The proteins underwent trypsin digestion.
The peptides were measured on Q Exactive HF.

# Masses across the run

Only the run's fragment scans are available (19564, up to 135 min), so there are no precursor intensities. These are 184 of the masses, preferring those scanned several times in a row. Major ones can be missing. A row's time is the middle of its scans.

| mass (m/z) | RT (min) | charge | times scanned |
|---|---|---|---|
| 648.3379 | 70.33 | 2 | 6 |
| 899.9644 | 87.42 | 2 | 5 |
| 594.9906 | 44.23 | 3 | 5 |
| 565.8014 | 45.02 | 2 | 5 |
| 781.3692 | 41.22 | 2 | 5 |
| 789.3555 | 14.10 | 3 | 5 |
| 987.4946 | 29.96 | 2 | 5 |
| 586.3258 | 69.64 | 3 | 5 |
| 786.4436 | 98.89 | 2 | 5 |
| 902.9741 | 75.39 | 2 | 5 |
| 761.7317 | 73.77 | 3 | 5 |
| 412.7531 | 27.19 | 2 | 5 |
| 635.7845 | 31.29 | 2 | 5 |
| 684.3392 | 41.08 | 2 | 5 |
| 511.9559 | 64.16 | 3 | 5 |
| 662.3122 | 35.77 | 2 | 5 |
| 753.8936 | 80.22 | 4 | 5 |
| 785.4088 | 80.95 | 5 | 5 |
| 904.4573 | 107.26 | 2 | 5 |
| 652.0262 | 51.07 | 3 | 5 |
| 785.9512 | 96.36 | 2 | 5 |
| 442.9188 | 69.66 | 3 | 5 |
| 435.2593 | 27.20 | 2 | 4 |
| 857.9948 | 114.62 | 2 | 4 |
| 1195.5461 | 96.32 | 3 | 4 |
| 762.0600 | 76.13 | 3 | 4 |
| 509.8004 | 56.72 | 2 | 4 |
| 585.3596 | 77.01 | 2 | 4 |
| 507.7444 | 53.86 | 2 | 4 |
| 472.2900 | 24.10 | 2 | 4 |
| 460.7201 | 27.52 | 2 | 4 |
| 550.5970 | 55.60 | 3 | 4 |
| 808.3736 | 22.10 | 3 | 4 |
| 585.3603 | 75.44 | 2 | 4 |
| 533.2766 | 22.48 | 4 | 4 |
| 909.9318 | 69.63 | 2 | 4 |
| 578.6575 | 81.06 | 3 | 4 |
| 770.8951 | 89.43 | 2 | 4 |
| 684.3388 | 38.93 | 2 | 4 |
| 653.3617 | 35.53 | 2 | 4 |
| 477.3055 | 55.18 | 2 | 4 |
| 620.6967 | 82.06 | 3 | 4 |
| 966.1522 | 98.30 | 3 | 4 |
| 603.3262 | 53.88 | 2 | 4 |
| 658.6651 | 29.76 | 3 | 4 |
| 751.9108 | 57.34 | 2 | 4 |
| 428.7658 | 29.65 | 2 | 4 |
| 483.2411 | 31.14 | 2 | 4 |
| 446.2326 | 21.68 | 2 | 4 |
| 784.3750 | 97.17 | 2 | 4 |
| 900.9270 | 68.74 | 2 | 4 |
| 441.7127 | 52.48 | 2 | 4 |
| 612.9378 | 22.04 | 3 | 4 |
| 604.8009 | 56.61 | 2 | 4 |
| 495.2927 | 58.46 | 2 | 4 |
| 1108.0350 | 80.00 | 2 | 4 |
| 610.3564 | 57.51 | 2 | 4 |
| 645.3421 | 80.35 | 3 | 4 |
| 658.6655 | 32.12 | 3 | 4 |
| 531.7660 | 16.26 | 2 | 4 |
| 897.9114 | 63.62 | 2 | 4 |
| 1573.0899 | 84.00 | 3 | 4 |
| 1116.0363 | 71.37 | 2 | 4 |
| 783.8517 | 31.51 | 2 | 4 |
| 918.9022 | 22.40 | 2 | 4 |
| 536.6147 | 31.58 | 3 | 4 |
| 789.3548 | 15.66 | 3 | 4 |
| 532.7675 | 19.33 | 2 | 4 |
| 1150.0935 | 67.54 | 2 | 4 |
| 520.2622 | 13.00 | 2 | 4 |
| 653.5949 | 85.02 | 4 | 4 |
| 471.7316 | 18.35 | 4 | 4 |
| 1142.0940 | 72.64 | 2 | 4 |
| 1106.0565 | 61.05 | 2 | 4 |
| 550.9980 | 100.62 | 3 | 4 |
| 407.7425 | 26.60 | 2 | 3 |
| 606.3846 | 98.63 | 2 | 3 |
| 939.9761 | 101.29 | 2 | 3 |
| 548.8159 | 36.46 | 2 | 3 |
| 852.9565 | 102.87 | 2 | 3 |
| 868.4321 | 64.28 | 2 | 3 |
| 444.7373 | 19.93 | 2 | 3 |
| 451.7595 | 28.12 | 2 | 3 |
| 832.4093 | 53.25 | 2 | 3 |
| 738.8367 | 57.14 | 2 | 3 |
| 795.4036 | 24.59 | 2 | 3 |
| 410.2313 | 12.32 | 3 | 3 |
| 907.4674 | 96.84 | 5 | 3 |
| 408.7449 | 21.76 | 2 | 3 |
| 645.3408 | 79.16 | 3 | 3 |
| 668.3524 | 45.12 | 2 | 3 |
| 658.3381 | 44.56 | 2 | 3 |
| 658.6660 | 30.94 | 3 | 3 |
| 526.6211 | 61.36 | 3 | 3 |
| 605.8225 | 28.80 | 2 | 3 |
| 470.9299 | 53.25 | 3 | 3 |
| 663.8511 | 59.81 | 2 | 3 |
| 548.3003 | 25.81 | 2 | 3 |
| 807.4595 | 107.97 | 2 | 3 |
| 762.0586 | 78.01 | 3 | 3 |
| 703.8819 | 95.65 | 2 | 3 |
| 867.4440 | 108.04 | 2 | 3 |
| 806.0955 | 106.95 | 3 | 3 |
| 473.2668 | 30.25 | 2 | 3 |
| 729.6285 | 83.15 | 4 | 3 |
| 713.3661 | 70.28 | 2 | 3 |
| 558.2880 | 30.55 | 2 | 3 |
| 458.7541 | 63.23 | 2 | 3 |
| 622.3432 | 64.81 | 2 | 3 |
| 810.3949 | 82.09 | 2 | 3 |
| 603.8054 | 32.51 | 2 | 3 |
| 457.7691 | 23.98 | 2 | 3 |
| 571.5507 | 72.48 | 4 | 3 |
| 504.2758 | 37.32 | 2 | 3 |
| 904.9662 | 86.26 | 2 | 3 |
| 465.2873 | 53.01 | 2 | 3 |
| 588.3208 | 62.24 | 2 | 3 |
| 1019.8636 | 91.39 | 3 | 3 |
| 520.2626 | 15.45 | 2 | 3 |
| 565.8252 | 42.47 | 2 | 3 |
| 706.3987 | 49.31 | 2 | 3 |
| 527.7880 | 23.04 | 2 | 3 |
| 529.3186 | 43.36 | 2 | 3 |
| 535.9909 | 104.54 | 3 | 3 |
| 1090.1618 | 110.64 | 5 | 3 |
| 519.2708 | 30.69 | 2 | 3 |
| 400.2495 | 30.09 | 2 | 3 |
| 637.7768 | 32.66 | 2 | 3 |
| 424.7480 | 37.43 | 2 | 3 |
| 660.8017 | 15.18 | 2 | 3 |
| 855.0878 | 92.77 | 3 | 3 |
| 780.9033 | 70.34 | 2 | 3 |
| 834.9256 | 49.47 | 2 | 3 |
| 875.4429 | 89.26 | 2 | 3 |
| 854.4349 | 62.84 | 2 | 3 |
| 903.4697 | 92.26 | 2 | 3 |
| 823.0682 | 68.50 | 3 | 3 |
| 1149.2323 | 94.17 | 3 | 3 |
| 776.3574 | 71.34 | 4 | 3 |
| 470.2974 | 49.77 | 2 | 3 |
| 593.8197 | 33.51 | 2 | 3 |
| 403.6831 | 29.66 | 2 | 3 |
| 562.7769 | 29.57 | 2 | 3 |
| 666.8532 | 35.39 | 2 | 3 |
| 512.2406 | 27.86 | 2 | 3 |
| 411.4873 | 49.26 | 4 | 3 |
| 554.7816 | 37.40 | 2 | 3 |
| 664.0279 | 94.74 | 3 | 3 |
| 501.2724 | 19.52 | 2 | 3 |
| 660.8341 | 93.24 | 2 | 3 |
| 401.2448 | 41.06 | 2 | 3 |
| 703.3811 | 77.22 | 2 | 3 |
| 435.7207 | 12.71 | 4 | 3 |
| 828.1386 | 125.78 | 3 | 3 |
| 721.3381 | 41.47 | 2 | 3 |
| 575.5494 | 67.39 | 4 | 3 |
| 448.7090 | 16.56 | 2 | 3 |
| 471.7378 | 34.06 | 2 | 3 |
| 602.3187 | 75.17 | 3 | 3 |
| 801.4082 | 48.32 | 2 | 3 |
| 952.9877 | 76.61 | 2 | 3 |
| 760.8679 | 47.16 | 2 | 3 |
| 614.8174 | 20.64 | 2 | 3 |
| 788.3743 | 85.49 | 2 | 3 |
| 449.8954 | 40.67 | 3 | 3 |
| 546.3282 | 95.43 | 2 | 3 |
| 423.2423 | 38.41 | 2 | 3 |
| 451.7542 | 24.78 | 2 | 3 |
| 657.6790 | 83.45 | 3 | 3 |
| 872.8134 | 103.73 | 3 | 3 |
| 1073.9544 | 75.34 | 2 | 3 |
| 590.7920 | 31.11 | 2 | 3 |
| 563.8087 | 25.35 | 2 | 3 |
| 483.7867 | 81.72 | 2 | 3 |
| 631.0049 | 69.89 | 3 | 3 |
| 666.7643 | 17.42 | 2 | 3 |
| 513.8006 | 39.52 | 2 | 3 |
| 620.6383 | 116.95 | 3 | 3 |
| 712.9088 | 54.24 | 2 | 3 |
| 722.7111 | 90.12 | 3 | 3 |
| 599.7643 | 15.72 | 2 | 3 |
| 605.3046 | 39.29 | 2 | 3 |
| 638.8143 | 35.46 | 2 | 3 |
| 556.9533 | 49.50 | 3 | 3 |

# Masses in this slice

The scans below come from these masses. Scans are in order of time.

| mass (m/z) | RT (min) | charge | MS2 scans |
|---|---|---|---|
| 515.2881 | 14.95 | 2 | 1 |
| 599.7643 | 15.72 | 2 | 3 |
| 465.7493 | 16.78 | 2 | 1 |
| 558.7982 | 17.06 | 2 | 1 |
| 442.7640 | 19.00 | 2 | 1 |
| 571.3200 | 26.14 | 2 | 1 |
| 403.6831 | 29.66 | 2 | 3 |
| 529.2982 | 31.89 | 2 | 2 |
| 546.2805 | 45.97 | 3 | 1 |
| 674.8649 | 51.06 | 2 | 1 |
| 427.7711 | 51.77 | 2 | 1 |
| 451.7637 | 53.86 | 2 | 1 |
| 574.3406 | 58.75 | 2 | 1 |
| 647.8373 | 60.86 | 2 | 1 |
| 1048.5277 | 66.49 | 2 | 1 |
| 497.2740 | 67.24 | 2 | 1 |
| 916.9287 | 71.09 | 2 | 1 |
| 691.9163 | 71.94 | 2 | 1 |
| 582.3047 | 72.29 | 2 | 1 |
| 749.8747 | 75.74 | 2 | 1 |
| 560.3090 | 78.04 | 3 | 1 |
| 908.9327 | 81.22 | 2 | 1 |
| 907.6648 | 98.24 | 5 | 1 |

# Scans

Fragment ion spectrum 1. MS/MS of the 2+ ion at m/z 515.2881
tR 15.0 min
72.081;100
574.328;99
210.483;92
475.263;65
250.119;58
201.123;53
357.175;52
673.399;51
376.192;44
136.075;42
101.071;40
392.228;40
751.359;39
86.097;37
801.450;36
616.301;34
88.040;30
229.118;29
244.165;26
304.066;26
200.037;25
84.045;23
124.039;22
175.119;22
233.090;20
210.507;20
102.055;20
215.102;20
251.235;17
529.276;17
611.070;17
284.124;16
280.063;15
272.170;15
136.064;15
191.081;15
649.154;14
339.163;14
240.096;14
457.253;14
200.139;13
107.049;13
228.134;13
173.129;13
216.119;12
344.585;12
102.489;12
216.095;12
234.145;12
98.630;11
Fragment annotation:
* 175.12 = y1
* 376.19 = y3
* 475.26 = y4
* 574.33 = y5
* 673.40 = y6
* 801.45 = y7
* 229.12 = b2
* 357.18 = b3
* 457.25 = y4-H2O
* 392.23 = y7-H2O 2+
* 339.16 = b3-H2O
* 201.12 = a2
* 200.14 = int. QV-CO
* 228.13 = int. QV
* 72.08 = imm V
* 84.05 = imm E-H2O
* 101.07 = imm Q
* 102.06 = imm E
Best hit: VEQVVVSNR
Confidence: high
Also possible: none in contention

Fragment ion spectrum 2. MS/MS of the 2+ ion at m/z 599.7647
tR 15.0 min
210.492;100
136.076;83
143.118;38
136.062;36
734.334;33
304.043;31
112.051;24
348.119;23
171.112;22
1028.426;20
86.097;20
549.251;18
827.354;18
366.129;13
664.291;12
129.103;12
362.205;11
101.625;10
Fragment annotation:
* 549.25 = y5
* 664.29 = y6
* 827.35 = y7
* 1028.43 = y9
* 171.11 = b2
* 129.10 = y1-H2O
* 143.12 = a2
* 86.10 = imm L/I
* 136.08 = imm Y
Best hit: GLSNYDGSEEK
Confidence: fairly high
Also possible: none in contention

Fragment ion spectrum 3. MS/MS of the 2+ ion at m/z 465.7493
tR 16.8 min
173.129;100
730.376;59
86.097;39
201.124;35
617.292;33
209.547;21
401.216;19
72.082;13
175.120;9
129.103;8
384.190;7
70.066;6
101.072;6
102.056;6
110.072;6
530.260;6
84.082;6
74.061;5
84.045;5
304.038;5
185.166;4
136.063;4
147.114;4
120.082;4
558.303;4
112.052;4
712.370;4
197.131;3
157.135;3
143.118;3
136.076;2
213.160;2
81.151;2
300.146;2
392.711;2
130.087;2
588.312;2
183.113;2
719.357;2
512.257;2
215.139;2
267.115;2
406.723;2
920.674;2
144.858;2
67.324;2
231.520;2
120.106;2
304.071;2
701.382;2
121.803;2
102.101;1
Fragment annotation:
* 175.12 = y1
* 401.22 = y3
* 530.26 = y4
* 617.29 = y5
* 730.38 = y6
* 201.12 = b2
* 384.19 = y3-NH3
* 300.15 = y5-H2O 2+
* 712.37 = y6-H2O
* 183.11 = b2-H2O
* 74.06 = a1
* 173.13 = a2
* 185.17 = int. VL-CO
* 213.16 = int. VL
* 70.07 = imm P
* 72.08 = imm V
* 84.05 = imm E-H2O
* 86.10 = imm L/I
* 102.06 = imm E
Best hit: TVLSEPER
Confidence: high
Also possible: none in contention

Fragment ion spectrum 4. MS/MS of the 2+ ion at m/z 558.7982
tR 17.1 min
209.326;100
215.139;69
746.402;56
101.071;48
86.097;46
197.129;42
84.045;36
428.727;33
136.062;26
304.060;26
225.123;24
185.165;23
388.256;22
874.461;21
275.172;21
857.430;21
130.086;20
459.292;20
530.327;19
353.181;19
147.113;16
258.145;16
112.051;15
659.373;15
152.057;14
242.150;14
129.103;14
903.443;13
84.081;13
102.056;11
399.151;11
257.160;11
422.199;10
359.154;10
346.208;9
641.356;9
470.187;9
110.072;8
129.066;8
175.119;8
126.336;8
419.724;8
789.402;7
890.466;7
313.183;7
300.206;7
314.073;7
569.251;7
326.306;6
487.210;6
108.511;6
Fragment annotation:
* 147.11 = y1
* 275.17 = y2
* 388.26 = y3
* 459.29 = y4
* 530.33 = y5
* 659.37 = y6
* 746.40 = y7
* 874.46 = y8
* 129.10 = y1-H2O
* 130.09 = y1-NH3
* 257.16 = y2-H2O
* 258.15 = y2-NH3
* 641.36 = y6-H2O
* 857.43 = y8-NH3
* 428.73 = y8-H2O 2+
* 225.12 = b2-H2O
* 353.18 = b3-H2O
* 569.25 = b5-H2O
* 102.06 = a1
* 215.14 = a2
* 242.15 = int. IQ
* 359.15 = int. SEAA
* 84.05 = imm E-H2O
* 84.08 = imm K-NH3
* 86.10 = imm L/I
* 101.07 = imm Q
Best hit: EIQSEAALQK
Confidence: high
Also possible: none in contention

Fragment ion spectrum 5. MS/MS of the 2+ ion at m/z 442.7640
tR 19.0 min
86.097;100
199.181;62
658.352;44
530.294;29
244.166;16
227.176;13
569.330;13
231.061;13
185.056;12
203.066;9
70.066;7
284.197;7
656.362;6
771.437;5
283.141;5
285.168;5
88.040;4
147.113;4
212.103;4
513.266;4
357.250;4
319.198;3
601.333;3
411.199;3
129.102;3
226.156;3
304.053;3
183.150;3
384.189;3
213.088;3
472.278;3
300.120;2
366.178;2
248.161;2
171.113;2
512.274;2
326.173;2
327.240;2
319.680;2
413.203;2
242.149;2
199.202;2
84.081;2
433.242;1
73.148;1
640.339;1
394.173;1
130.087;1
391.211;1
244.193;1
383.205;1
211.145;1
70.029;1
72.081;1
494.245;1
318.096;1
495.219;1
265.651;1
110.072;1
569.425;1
Fragment annotation:
* 147.11 = y1
* 248.16 = y2
* 319.20 = y3
* 433.24 = y4
* 530.29 = y5
* 265.65 = y5 2+
* 601.33 = y6
* 658.35 = y7
* 771.44 = y8
* 227.18 = b2
* 284.20 = b3
* 129.10 = y1-H2O
* 130.09 = y1-NH3
* 513.27 = y5-NH3
* 640.34 = y7-H2O
* 199.18 = a2
* 171.11 = int. LG
* 212.10 = int. PN
* 242.15 = int. LGA
* 283.14 = int. APN
* 384.19 = int. PNAT
* 70.07 = imm P
* 84.08 = imm K-NH3
* 86.10 = imm L/I
Best hit: LLGAPNATK
Confidence: high
Also possible: none in contention
Likely interfering peptide: DDSPDLPK [z=2] - b2 231.06, y2 244.17, b3 318.10, y3 357.25, y4 472.28, y5 569.33, y6 656.36

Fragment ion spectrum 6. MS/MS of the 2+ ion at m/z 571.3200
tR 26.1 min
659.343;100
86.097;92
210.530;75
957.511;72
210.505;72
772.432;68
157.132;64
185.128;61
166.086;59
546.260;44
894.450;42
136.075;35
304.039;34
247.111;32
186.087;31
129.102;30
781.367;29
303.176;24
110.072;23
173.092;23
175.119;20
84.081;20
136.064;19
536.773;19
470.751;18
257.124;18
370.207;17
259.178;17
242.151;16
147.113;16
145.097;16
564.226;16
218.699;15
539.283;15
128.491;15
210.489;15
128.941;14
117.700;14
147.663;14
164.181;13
Fragment annotation:
* 175.12 = y1
* 303.18 = y2
* 659.34 = y5
* 772.43 = y6
* 242.15 = b2
* 370.21 = b3
* 86.10 = imm L/I
Best hit: QLQLQIDQR
Confidence: fairly high
Also possible: none in contention

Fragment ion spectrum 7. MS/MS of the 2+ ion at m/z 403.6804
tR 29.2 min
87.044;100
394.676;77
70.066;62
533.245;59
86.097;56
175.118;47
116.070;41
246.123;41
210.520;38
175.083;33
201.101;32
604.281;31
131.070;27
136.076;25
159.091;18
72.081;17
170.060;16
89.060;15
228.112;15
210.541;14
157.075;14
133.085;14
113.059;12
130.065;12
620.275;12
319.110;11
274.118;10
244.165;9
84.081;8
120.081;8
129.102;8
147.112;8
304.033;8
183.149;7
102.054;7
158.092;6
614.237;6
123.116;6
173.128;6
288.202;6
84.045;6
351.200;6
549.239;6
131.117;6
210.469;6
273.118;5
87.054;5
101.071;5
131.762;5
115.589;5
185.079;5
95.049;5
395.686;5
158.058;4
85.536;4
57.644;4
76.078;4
Fragment annotation:
* 147.11 = y1
* 533.25 = y4
* 604.28 = y5
* 274.12 = b3
* 129.10 = y1-H2O
* 246.12 = a3
* 394.68 = precursor-H2O 2+
* 70.07 = imm P
* 84.05 = imm E-H2O
* 84.08 = imm K-NH3
* 102.05 = imm E
Best hit: MAAC(+57.02)PEK
Confidence: medium
Also possible: none in contention

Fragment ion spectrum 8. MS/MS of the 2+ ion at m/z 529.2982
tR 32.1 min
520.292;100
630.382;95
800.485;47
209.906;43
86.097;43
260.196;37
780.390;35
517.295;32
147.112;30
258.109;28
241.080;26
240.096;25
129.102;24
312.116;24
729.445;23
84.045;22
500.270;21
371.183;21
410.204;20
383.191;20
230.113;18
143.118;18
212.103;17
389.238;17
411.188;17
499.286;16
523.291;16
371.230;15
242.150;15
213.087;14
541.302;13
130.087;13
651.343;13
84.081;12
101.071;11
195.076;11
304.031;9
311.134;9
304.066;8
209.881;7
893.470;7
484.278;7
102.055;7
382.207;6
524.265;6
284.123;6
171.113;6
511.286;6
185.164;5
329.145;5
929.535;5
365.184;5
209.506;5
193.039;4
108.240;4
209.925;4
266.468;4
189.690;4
Fragment annotation:
* 147.11 = y1
* 260.20 = y2
* 389.24 = y3
* 517.30 = y4
* 630.38 = y5
* 729.45 = y6
* 800.49 = y7
* 929.54 = y8
* 258.11 = b2
* 329.15 = b3
* 541.30 = b5
* 129.10 = y1-H2O
* 130.09 = y1-NH3
* 371.23 = y3-H2O
* 499.29 = y4-H2O
* 500.27 = y4-NH3
* 240.10 = b2-H2O
* 241.08 = b2-NH3
* 311.13 = b3-H2O
* 312.12 = b3-NH3
* 410.20 = b4-H2O
* 411.19 = b4-NH3
* 523.29 = b5-H2O
* 524.27 = b5-NH3
* 651.34 = b6-H2O
* 780.39 = b7-H2O
* 893.47 = b8-H2O
* 101.07 = a1
* 230.11 = a2
* 520.29 = precursor-H2O 2+
* 143.12 = int. AV-CO
* 171.11 = int. AV
* 242.15 = int. IQ
* 484.28 = int. IQEL
* 84.05 = imm E-H2O
* 84.08 = imm K-NH3
* 86.10 = imm L/I
* 102.06 = imm E
Best hit: QEAVIQELK
Confidence: high
Also possible: none in contention

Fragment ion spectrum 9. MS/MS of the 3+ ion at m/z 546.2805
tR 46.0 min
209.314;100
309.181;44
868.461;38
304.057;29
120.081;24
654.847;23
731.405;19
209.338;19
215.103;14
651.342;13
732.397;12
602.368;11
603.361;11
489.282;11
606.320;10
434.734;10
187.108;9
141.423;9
Fragment annotation:
* 489.28 = y4
* 602.37 = y5
* 731.41 = y6
* 868.46 = y7
* 434.73 = y7 2+
* 606.32 = y10 2+
* 654.85 = y11 2+
Best hit: GGVDPTEIHEIVQSR
Confidence: fairly high
Also possible: none in contention

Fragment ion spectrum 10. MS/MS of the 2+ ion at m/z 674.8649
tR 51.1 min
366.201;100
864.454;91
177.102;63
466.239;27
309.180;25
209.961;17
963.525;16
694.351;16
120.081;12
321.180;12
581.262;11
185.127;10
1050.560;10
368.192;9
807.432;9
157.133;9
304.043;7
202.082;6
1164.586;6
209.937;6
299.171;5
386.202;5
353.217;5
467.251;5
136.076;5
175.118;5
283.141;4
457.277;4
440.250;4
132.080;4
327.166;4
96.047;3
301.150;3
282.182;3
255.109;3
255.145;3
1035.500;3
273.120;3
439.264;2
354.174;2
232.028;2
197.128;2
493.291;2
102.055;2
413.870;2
Fragment annotation:
* 175.12 = y1
* 466.24 = y4
* 581.26 = y5
* 694.35 = y6
* 807.43 = y7
* 864.45 = y8
* 963.53 = y9
* 1050.56 = y10
* 1164.59 = y11
* 185.13 = b2
* 299.17 = b3
* 386.20 = b4
* 368.19 = b4-H2O
* 157.13 = a2
* 202.08 = int. NS
* 255.11 = int. ANS-H2O
* 273.12 = int. ANS
* 283.14 = int. NSV-H2O
* 301.15 = int. NSV
* 136.08 = imm Y
Best hit: LANSVGLIDAGYR
Confidence: high
Also possible: none in contention

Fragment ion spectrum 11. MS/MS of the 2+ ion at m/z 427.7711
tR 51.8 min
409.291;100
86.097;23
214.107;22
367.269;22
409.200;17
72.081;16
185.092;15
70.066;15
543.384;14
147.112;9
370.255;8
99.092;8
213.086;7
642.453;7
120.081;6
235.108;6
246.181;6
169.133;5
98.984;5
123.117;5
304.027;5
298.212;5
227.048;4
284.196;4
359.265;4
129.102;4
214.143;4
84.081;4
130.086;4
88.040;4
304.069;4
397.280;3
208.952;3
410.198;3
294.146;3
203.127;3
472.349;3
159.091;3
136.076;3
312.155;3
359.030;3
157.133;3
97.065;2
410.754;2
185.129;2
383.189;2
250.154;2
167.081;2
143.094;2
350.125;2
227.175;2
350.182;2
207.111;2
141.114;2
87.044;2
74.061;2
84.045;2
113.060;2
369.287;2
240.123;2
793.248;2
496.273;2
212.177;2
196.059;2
Fragment annotation:
* 147.11 = y1
* 246.18 = y2
* 359.27 = y3
* 472.35 = y4
* 543.38 = y5
* 642.45 = y6
* 370.26 = y7 2+
* 213.09 = b2
* 312.16 = b3
* 383.19 = b4
* 496.27 = b5
* 129.10 = y1-H2O
* 130.09 = y1-NH3
* 294.15 = b3-H2O
* 88.04 = a1
* 185.09 = a2
* 284.20 = int. VAL
* 298.21 = int. ALL
* 397.28 = int. VALL
* 70.07 = imm P
* 72.08 = imm V
* 84.08 = imm K-NH3
* 86.10 = imm L/I
Best hit: DPVALLVK
Confidence: high
Also possible: none in contention

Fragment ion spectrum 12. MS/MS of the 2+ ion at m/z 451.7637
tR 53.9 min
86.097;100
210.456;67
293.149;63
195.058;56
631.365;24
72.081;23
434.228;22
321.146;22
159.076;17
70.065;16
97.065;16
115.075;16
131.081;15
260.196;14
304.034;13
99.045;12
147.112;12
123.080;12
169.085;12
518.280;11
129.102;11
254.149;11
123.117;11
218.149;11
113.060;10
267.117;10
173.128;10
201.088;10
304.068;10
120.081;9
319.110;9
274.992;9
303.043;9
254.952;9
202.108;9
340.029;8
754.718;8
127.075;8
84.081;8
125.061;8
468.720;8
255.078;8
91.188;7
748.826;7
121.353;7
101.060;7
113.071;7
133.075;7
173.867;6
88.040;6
Fragment annotation:
* 147.11 = y1
* 260.20 = y2
* 518.28 = y4
* 631.37 = y5
* 159.08 = b2
* 129.10 = y1-H2O
* 254.15 = b3-H2O
* 131.08 = a2
* 84.08 = imm K-NH3
* 86.10 = imm L/I
Best hit: ASLLEELK
Confidence: high
Also possible: none in contention

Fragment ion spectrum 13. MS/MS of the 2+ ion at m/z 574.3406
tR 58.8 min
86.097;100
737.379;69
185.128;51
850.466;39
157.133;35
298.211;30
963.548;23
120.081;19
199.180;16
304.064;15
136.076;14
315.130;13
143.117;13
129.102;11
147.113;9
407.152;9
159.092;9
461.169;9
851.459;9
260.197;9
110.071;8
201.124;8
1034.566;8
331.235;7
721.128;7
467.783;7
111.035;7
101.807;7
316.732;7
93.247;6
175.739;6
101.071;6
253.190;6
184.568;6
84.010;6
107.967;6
Fragment annotation:
* 147.11 = y1
* 260.20 = y2
* 331.24 = y3
* 737.38 = y6
* 850.47 = y7
* 963.55 = y8
* 185.13 = b2
* 298.21 = b3
* 129.10 = y1-H2O
* 157.13 = a2
* 315.13 = int. NEA
* 407.15 = int. YNE
* 86.10 = imm L/I
* 136.08 = imm Y
Best hit: LALIYNEALK
Confidence: high
Also possible: none in contention

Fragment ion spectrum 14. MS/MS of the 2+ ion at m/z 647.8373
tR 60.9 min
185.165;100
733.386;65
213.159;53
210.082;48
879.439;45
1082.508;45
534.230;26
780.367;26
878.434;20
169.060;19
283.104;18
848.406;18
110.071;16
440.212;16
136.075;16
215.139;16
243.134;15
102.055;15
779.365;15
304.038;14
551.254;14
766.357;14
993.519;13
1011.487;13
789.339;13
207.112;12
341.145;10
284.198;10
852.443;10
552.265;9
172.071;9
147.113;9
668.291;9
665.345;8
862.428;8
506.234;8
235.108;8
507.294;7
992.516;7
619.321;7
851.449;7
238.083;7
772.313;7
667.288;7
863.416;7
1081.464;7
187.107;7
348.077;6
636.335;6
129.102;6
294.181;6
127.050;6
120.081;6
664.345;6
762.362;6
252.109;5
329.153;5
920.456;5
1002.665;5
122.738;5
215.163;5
Fragment annotation:
* 147.11 = y1
* 294.18 = y2
* 507.29 = y4
* 636.34 = y5
* 733.39 = y6
* 848.41 = y7
* 1011.49 = y8
* 506.23 = y8 2+
* 1082.51 = y9
* 213.16 = b2
* 284.20 = b3
* 129.10 = y1-H2O
* 185.17 = a2
* 341.15 = int. PEN
* 440.21 = int. PENV
* 102.06 = imm E
* 120.08 = imm F
* 136.08 = imm Y
Best hit: IVAYDPENVFK
Confidence: high
Also possible: none in contention

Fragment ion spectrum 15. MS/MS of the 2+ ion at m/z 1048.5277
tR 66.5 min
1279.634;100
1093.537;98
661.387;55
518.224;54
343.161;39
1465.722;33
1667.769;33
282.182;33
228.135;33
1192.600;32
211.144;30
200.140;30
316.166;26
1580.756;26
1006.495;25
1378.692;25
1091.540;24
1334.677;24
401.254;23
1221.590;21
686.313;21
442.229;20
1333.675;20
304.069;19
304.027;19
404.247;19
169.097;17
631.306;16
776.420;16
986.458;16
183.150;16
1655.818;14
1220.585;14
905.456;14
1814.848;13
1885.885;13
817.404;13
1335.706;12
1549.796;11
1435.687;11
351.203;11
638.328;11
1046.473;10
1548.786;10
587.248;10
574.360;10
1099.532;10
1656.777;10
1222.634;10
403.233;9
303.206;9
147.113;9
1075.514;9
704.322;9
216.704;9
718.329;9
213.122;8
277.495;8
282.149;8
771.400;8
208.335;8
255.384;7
Fragment annotation:
* 147.11 = y1
* 303.21 = y3
* 404.25 = y4
* 574.36 = y6
* 661.39 = y7
* 776.42 = y8
* 905.46 = y9
* 1006.50 = y10
* 1093.54 = y11
* 1192.60 = y12
* 1279.63 = y13
* 1378.69 = y14
* 1465.72 = y15
* 1580.76 = y16
* 1667.77 = y17
* 1814.85 = y18
* 1885.89 = y19
* 211.14 = b2
* 282.18 = b3
* 631.31 = b6
* 718.33 = b7
* 817.40 = b8
* 1435.69 = b14
* 1075.51 = y11-H2O
* 183.15 = a2
* 169.10 = int. PA
* 316.17 = int. PAF
* 518.22 = int. PAFSD
Best hit: LPAFSDSVSVSTEDSGLTGVK
Confidence: high
Also possible: none in contention

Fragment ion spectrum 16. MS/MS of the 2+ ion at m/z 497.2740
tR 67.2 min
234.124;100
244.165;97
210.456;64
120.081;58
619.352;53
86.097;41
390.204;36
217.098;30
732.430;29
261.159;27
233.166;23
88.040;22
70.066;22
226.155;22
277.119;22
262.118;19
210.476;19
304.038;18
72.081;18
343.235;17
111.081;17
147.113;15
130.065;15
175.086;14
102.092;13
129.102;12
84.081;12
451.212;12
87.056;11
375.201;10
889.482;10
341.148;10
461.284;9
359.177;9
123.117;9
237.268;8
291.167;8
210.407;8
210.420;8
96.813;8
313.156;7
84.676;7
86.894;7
Fragment annotation:
* 147.11 = y1
* 244.17 = y2
* 343.24 = y3
* 619.35 = y5
* 732.43 = y6
* 262.12 = b2
* 375.20 = b3
* 129.10 = y1-H2O
* 226.16 = y2-H2O
* 87.06 = a1
* 234.12 = a2
* 233.17 = int. FL-CO
* 261.16 = int. FL
* 277.12 = int. FE
* 390.20 = int. LFE
* 70.07 = imm P
* 72.08 = imm V
* 84.08 = imm K-NH3
* 86.10 = imm L/I
* 120.08 = imm F
Best hit: NFLFEVPK
Confidence: high
Also possible: none in contention

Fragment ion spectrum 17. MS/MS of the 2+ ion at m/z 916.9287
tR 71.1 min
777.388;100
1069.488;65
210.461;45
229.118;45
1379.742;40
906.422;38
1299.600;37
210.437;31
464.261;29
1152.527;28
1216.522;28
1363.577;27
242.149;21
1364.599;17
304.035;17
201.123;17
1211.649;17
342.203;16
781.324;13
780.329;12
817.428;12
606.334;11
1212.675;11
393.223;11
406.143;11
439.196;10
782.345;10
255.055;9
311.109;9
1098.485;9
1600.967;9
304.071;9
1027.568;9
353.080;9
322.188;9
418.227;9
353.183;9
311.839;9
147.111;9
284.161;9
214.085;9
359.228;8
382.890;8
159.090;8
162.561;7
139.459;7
Fragment annotation:
* 322.19 = y2
* 393.22 = y3
* 464.26 = y4
* 777.39 = y7
* 906.42 = y8
* 1069.49 = y9
* 1216.52 = y10
* 1363.58 = y11
* 229.12 = b2
* 342.20 = b3
* 1152.53 = y10-CH4SO
* 1299.60 = y11-CH4SO
* 201.12 = a2
* 242.15 = int. LQ
Best hit: VELQFM(+15.99)YEPTDAAFR
Confidence: high
Also possible: none in contention

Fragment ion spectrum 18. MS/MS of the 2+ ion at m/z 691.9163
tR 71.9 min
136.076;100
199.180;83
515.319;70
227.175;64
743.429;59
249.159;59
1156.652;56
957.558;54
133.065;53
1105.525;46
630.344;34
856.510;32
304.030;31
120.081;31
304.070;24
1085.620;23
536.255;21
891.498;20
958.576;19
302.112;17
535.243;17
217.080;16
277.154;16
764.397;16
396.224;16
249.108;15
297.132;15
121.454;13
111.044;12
Fragment annotation:
* 515.32 = y5
* 630.34 = y6
* 743.43 = y7
* 856.51 = y8
* 957.56 = y9
* 1085.62 = y10
* 1156.65 = y11
* 227.18 = b2
* 199.18 = a2
Best hit: LLAQTLLDGPTLK
Confidence: high
Also possible: none in contention

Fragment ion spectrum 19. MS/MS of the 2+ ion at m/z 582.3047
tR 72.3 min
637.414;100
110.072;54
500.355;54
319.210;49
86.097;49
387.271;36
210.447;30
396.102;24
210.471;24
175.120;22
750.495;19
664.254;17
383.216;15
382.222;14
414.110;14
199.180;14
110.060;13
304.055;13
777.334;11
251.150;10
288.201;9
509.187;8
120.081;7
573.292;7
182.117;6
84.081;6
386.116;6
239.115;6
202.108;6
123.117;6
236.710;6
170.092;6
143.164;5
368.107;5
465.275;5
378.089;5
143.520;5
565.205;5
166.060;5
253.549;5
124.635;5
Fragment annotation: none made
Best hit: none found

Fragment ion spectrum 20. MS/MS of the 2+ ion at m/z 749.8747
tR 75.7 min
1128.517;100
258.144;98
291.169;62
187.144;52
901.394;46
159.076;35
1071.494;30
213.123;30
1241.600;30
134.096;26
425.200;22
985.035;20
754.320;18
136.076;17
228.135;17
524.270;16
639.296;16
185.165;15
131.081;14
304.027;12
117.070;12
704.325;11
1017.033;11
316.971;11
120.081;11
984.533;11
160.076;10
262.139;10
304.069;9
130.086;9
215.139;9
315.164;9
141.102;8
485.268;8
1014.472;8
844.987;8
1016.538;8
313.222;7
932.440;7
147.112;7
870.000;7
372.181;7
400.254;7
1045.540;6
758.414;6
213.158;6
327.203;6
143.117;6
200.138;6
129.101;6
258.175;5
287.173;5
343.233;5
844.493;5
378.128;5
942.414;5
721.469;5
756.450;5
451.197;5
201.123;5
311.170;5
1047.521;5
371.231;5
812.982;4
Fragment annotation:
* 147.11 = y1
* 262.14 = y2
* 425.20 = y3
* 524.27 = y4
* 639.30 = y5
* 754.32 = y6
* 901.39 = y7
* 451.20 = y7 2+
* 1014.47 = y8
* 1071.49 = y9
* 1128.52 = y10
* 1241.60 = y11
* 159.08 = b2
* 258.14 = b3
* 371.23 = b4
* 485.27 = b6
* 129.10 = y1-H2O
* 130.09 = y1-NH3
* 131.08 = a2
* 343.23 = a4
* 185.17 = int. VI-CO
* 213.16 = int. VI
* 228.14 = int. IGG
* 327.20 = int. VIGG
* 378.13 = int. FDD
* 120.08 = imm F
* 136.08 = imm Y
Best hit: SAVIGGIFDDVYDK
Confidence: high
Also possible: none in contention

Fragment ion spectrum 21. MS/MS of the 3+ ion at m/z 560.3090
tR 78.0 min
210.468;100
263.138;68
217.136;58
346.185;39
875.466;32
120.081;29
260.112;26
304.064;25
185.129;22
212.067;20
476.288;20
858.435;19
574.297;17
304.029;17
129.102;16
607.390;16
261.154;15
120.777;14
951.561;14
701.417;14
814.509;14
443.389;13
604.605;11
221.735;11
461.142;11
Fragment annotation:
* 261.15 = y2
* 701.42 = y6
* 814.51 = y7
* 951.56 = y8
* 476.29 = y8 2+
* 129.10 = y1-H2O
* 212.07 = b2-NH3
Best hit: NNETAVVHLLDVLNK
Confidence: fairly high
Also possible: none in contention

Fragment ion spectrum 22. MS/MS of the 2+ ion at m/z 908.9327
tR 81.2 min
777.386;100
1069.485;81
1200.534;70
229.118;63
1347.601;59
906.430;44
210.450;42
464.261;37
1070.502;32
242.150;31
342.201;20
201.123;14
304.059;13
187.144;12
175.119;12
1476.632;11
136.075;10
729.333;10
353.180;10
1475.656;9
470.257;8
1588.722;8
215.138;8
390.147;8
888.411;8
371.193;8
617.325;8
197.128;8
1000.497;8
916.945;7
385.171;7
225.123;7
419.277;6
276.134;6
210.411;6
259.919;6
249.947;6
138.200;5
Relative to scan 17, this peptide measures about 15.99 Da lighter. Recurring here: scan 17's b2, b3, y4, y7, y8 and y9. Moved by the same mass: that scan's y10 to 1200.53, y11 to 1347.60.
Fragment annotation:
* 175.12 = y1
* 464.26 = y4
* 777.39 = y7
* 906.43 = y8
* 1069.49 = y9
* 1200.53 = y10
* 1347.60 = y11
* 1475.66 = y12
* 1588.72 = y13
* 229.12 = b2
* 342.20 = b3
* 470.26 = b4
* 617.33 = b5
* 888.41 = y8-H2O
* 729.33 = y12-H2O 2+
* 201.12 = a2
* 242.15 = int. LQ
* 276.13 = int. QF
* 353.18 = int. ELQ-H2O
* 371.19 = int. ELQ
* 385.17 = int. PTDA
* 136.08 = imm Y
Best hit: VELQFMYEPTDAAFR
Confidence: high
Also possible: none in contention

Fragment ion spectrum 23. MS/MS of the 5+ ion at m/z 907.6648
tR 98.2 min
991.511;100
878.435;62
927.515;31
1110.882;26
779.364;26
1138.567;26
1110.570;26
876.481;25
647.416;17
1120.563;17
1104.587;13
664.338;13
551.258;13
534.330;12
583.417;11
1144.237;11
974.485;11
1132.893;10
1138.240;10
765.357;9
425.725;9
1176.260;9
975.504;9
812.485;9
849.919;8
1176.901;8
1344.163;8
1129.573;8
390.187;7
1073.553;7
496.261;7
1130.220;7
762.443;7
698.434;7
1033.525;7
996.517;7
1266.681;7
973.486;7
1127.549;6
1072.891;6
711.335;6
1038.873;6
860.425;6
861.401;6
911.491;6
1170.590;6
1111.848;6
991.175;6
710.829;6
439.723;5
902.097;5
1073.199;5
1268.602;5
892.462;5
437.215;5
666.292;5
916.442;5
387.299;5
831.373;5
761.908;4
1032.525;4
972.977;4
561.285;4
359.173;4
Fragment annotation: none made
Best hit: no reliable match

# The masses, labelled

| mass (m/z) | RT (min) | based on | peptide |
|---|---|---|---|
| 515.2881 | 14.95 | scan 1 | VEQVVVSNR |
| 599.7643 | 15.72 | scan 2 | GLSNYDGSEEK |
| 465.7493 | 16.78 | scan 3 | TVLSEPER |
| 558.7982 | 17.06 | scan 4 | EIQSEAALQK |
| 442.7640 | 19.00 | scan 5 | LLGAPNATK |
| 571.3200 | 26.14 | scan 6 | QLQLQIDQR |
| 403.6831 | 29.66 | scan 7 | MAAC(+57.02)PEK (uncertain) |
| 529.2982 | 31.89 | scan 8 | QEAVIQELK |
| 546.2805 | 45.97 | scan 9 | GGVDPTEIHEIVQSR |
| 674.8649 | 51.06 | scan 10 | LANSVGLIDAGYR |
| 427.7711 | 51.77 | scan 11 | DPVALLVK |
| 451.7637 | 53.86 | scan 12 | ASLLEELK |
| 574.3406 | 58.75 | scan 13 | LALIYNEALK |
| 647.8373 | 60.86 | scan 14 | IVAYDPENVFK |
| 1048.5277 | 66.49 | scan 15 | LPAFSDSVSVSTEDSGLTGVK |
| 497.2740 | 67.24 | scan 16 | NFLFEVPK |
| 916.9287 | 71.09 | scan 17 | VELQFM(+15.99)YEPTDAAFR |
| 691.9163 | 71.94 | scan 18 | LLAQTLLDGPTLK |
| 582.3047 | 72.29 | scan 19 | not assigned |
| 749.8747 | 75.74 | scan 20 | SAVIGGIFDDVYDK |
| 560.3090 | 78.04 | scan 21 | NNETAVVHLLDVLNK |
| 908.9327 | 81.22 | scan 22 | VELQFMYEPTDAAFR |
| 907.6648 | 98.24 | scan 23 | not assigned |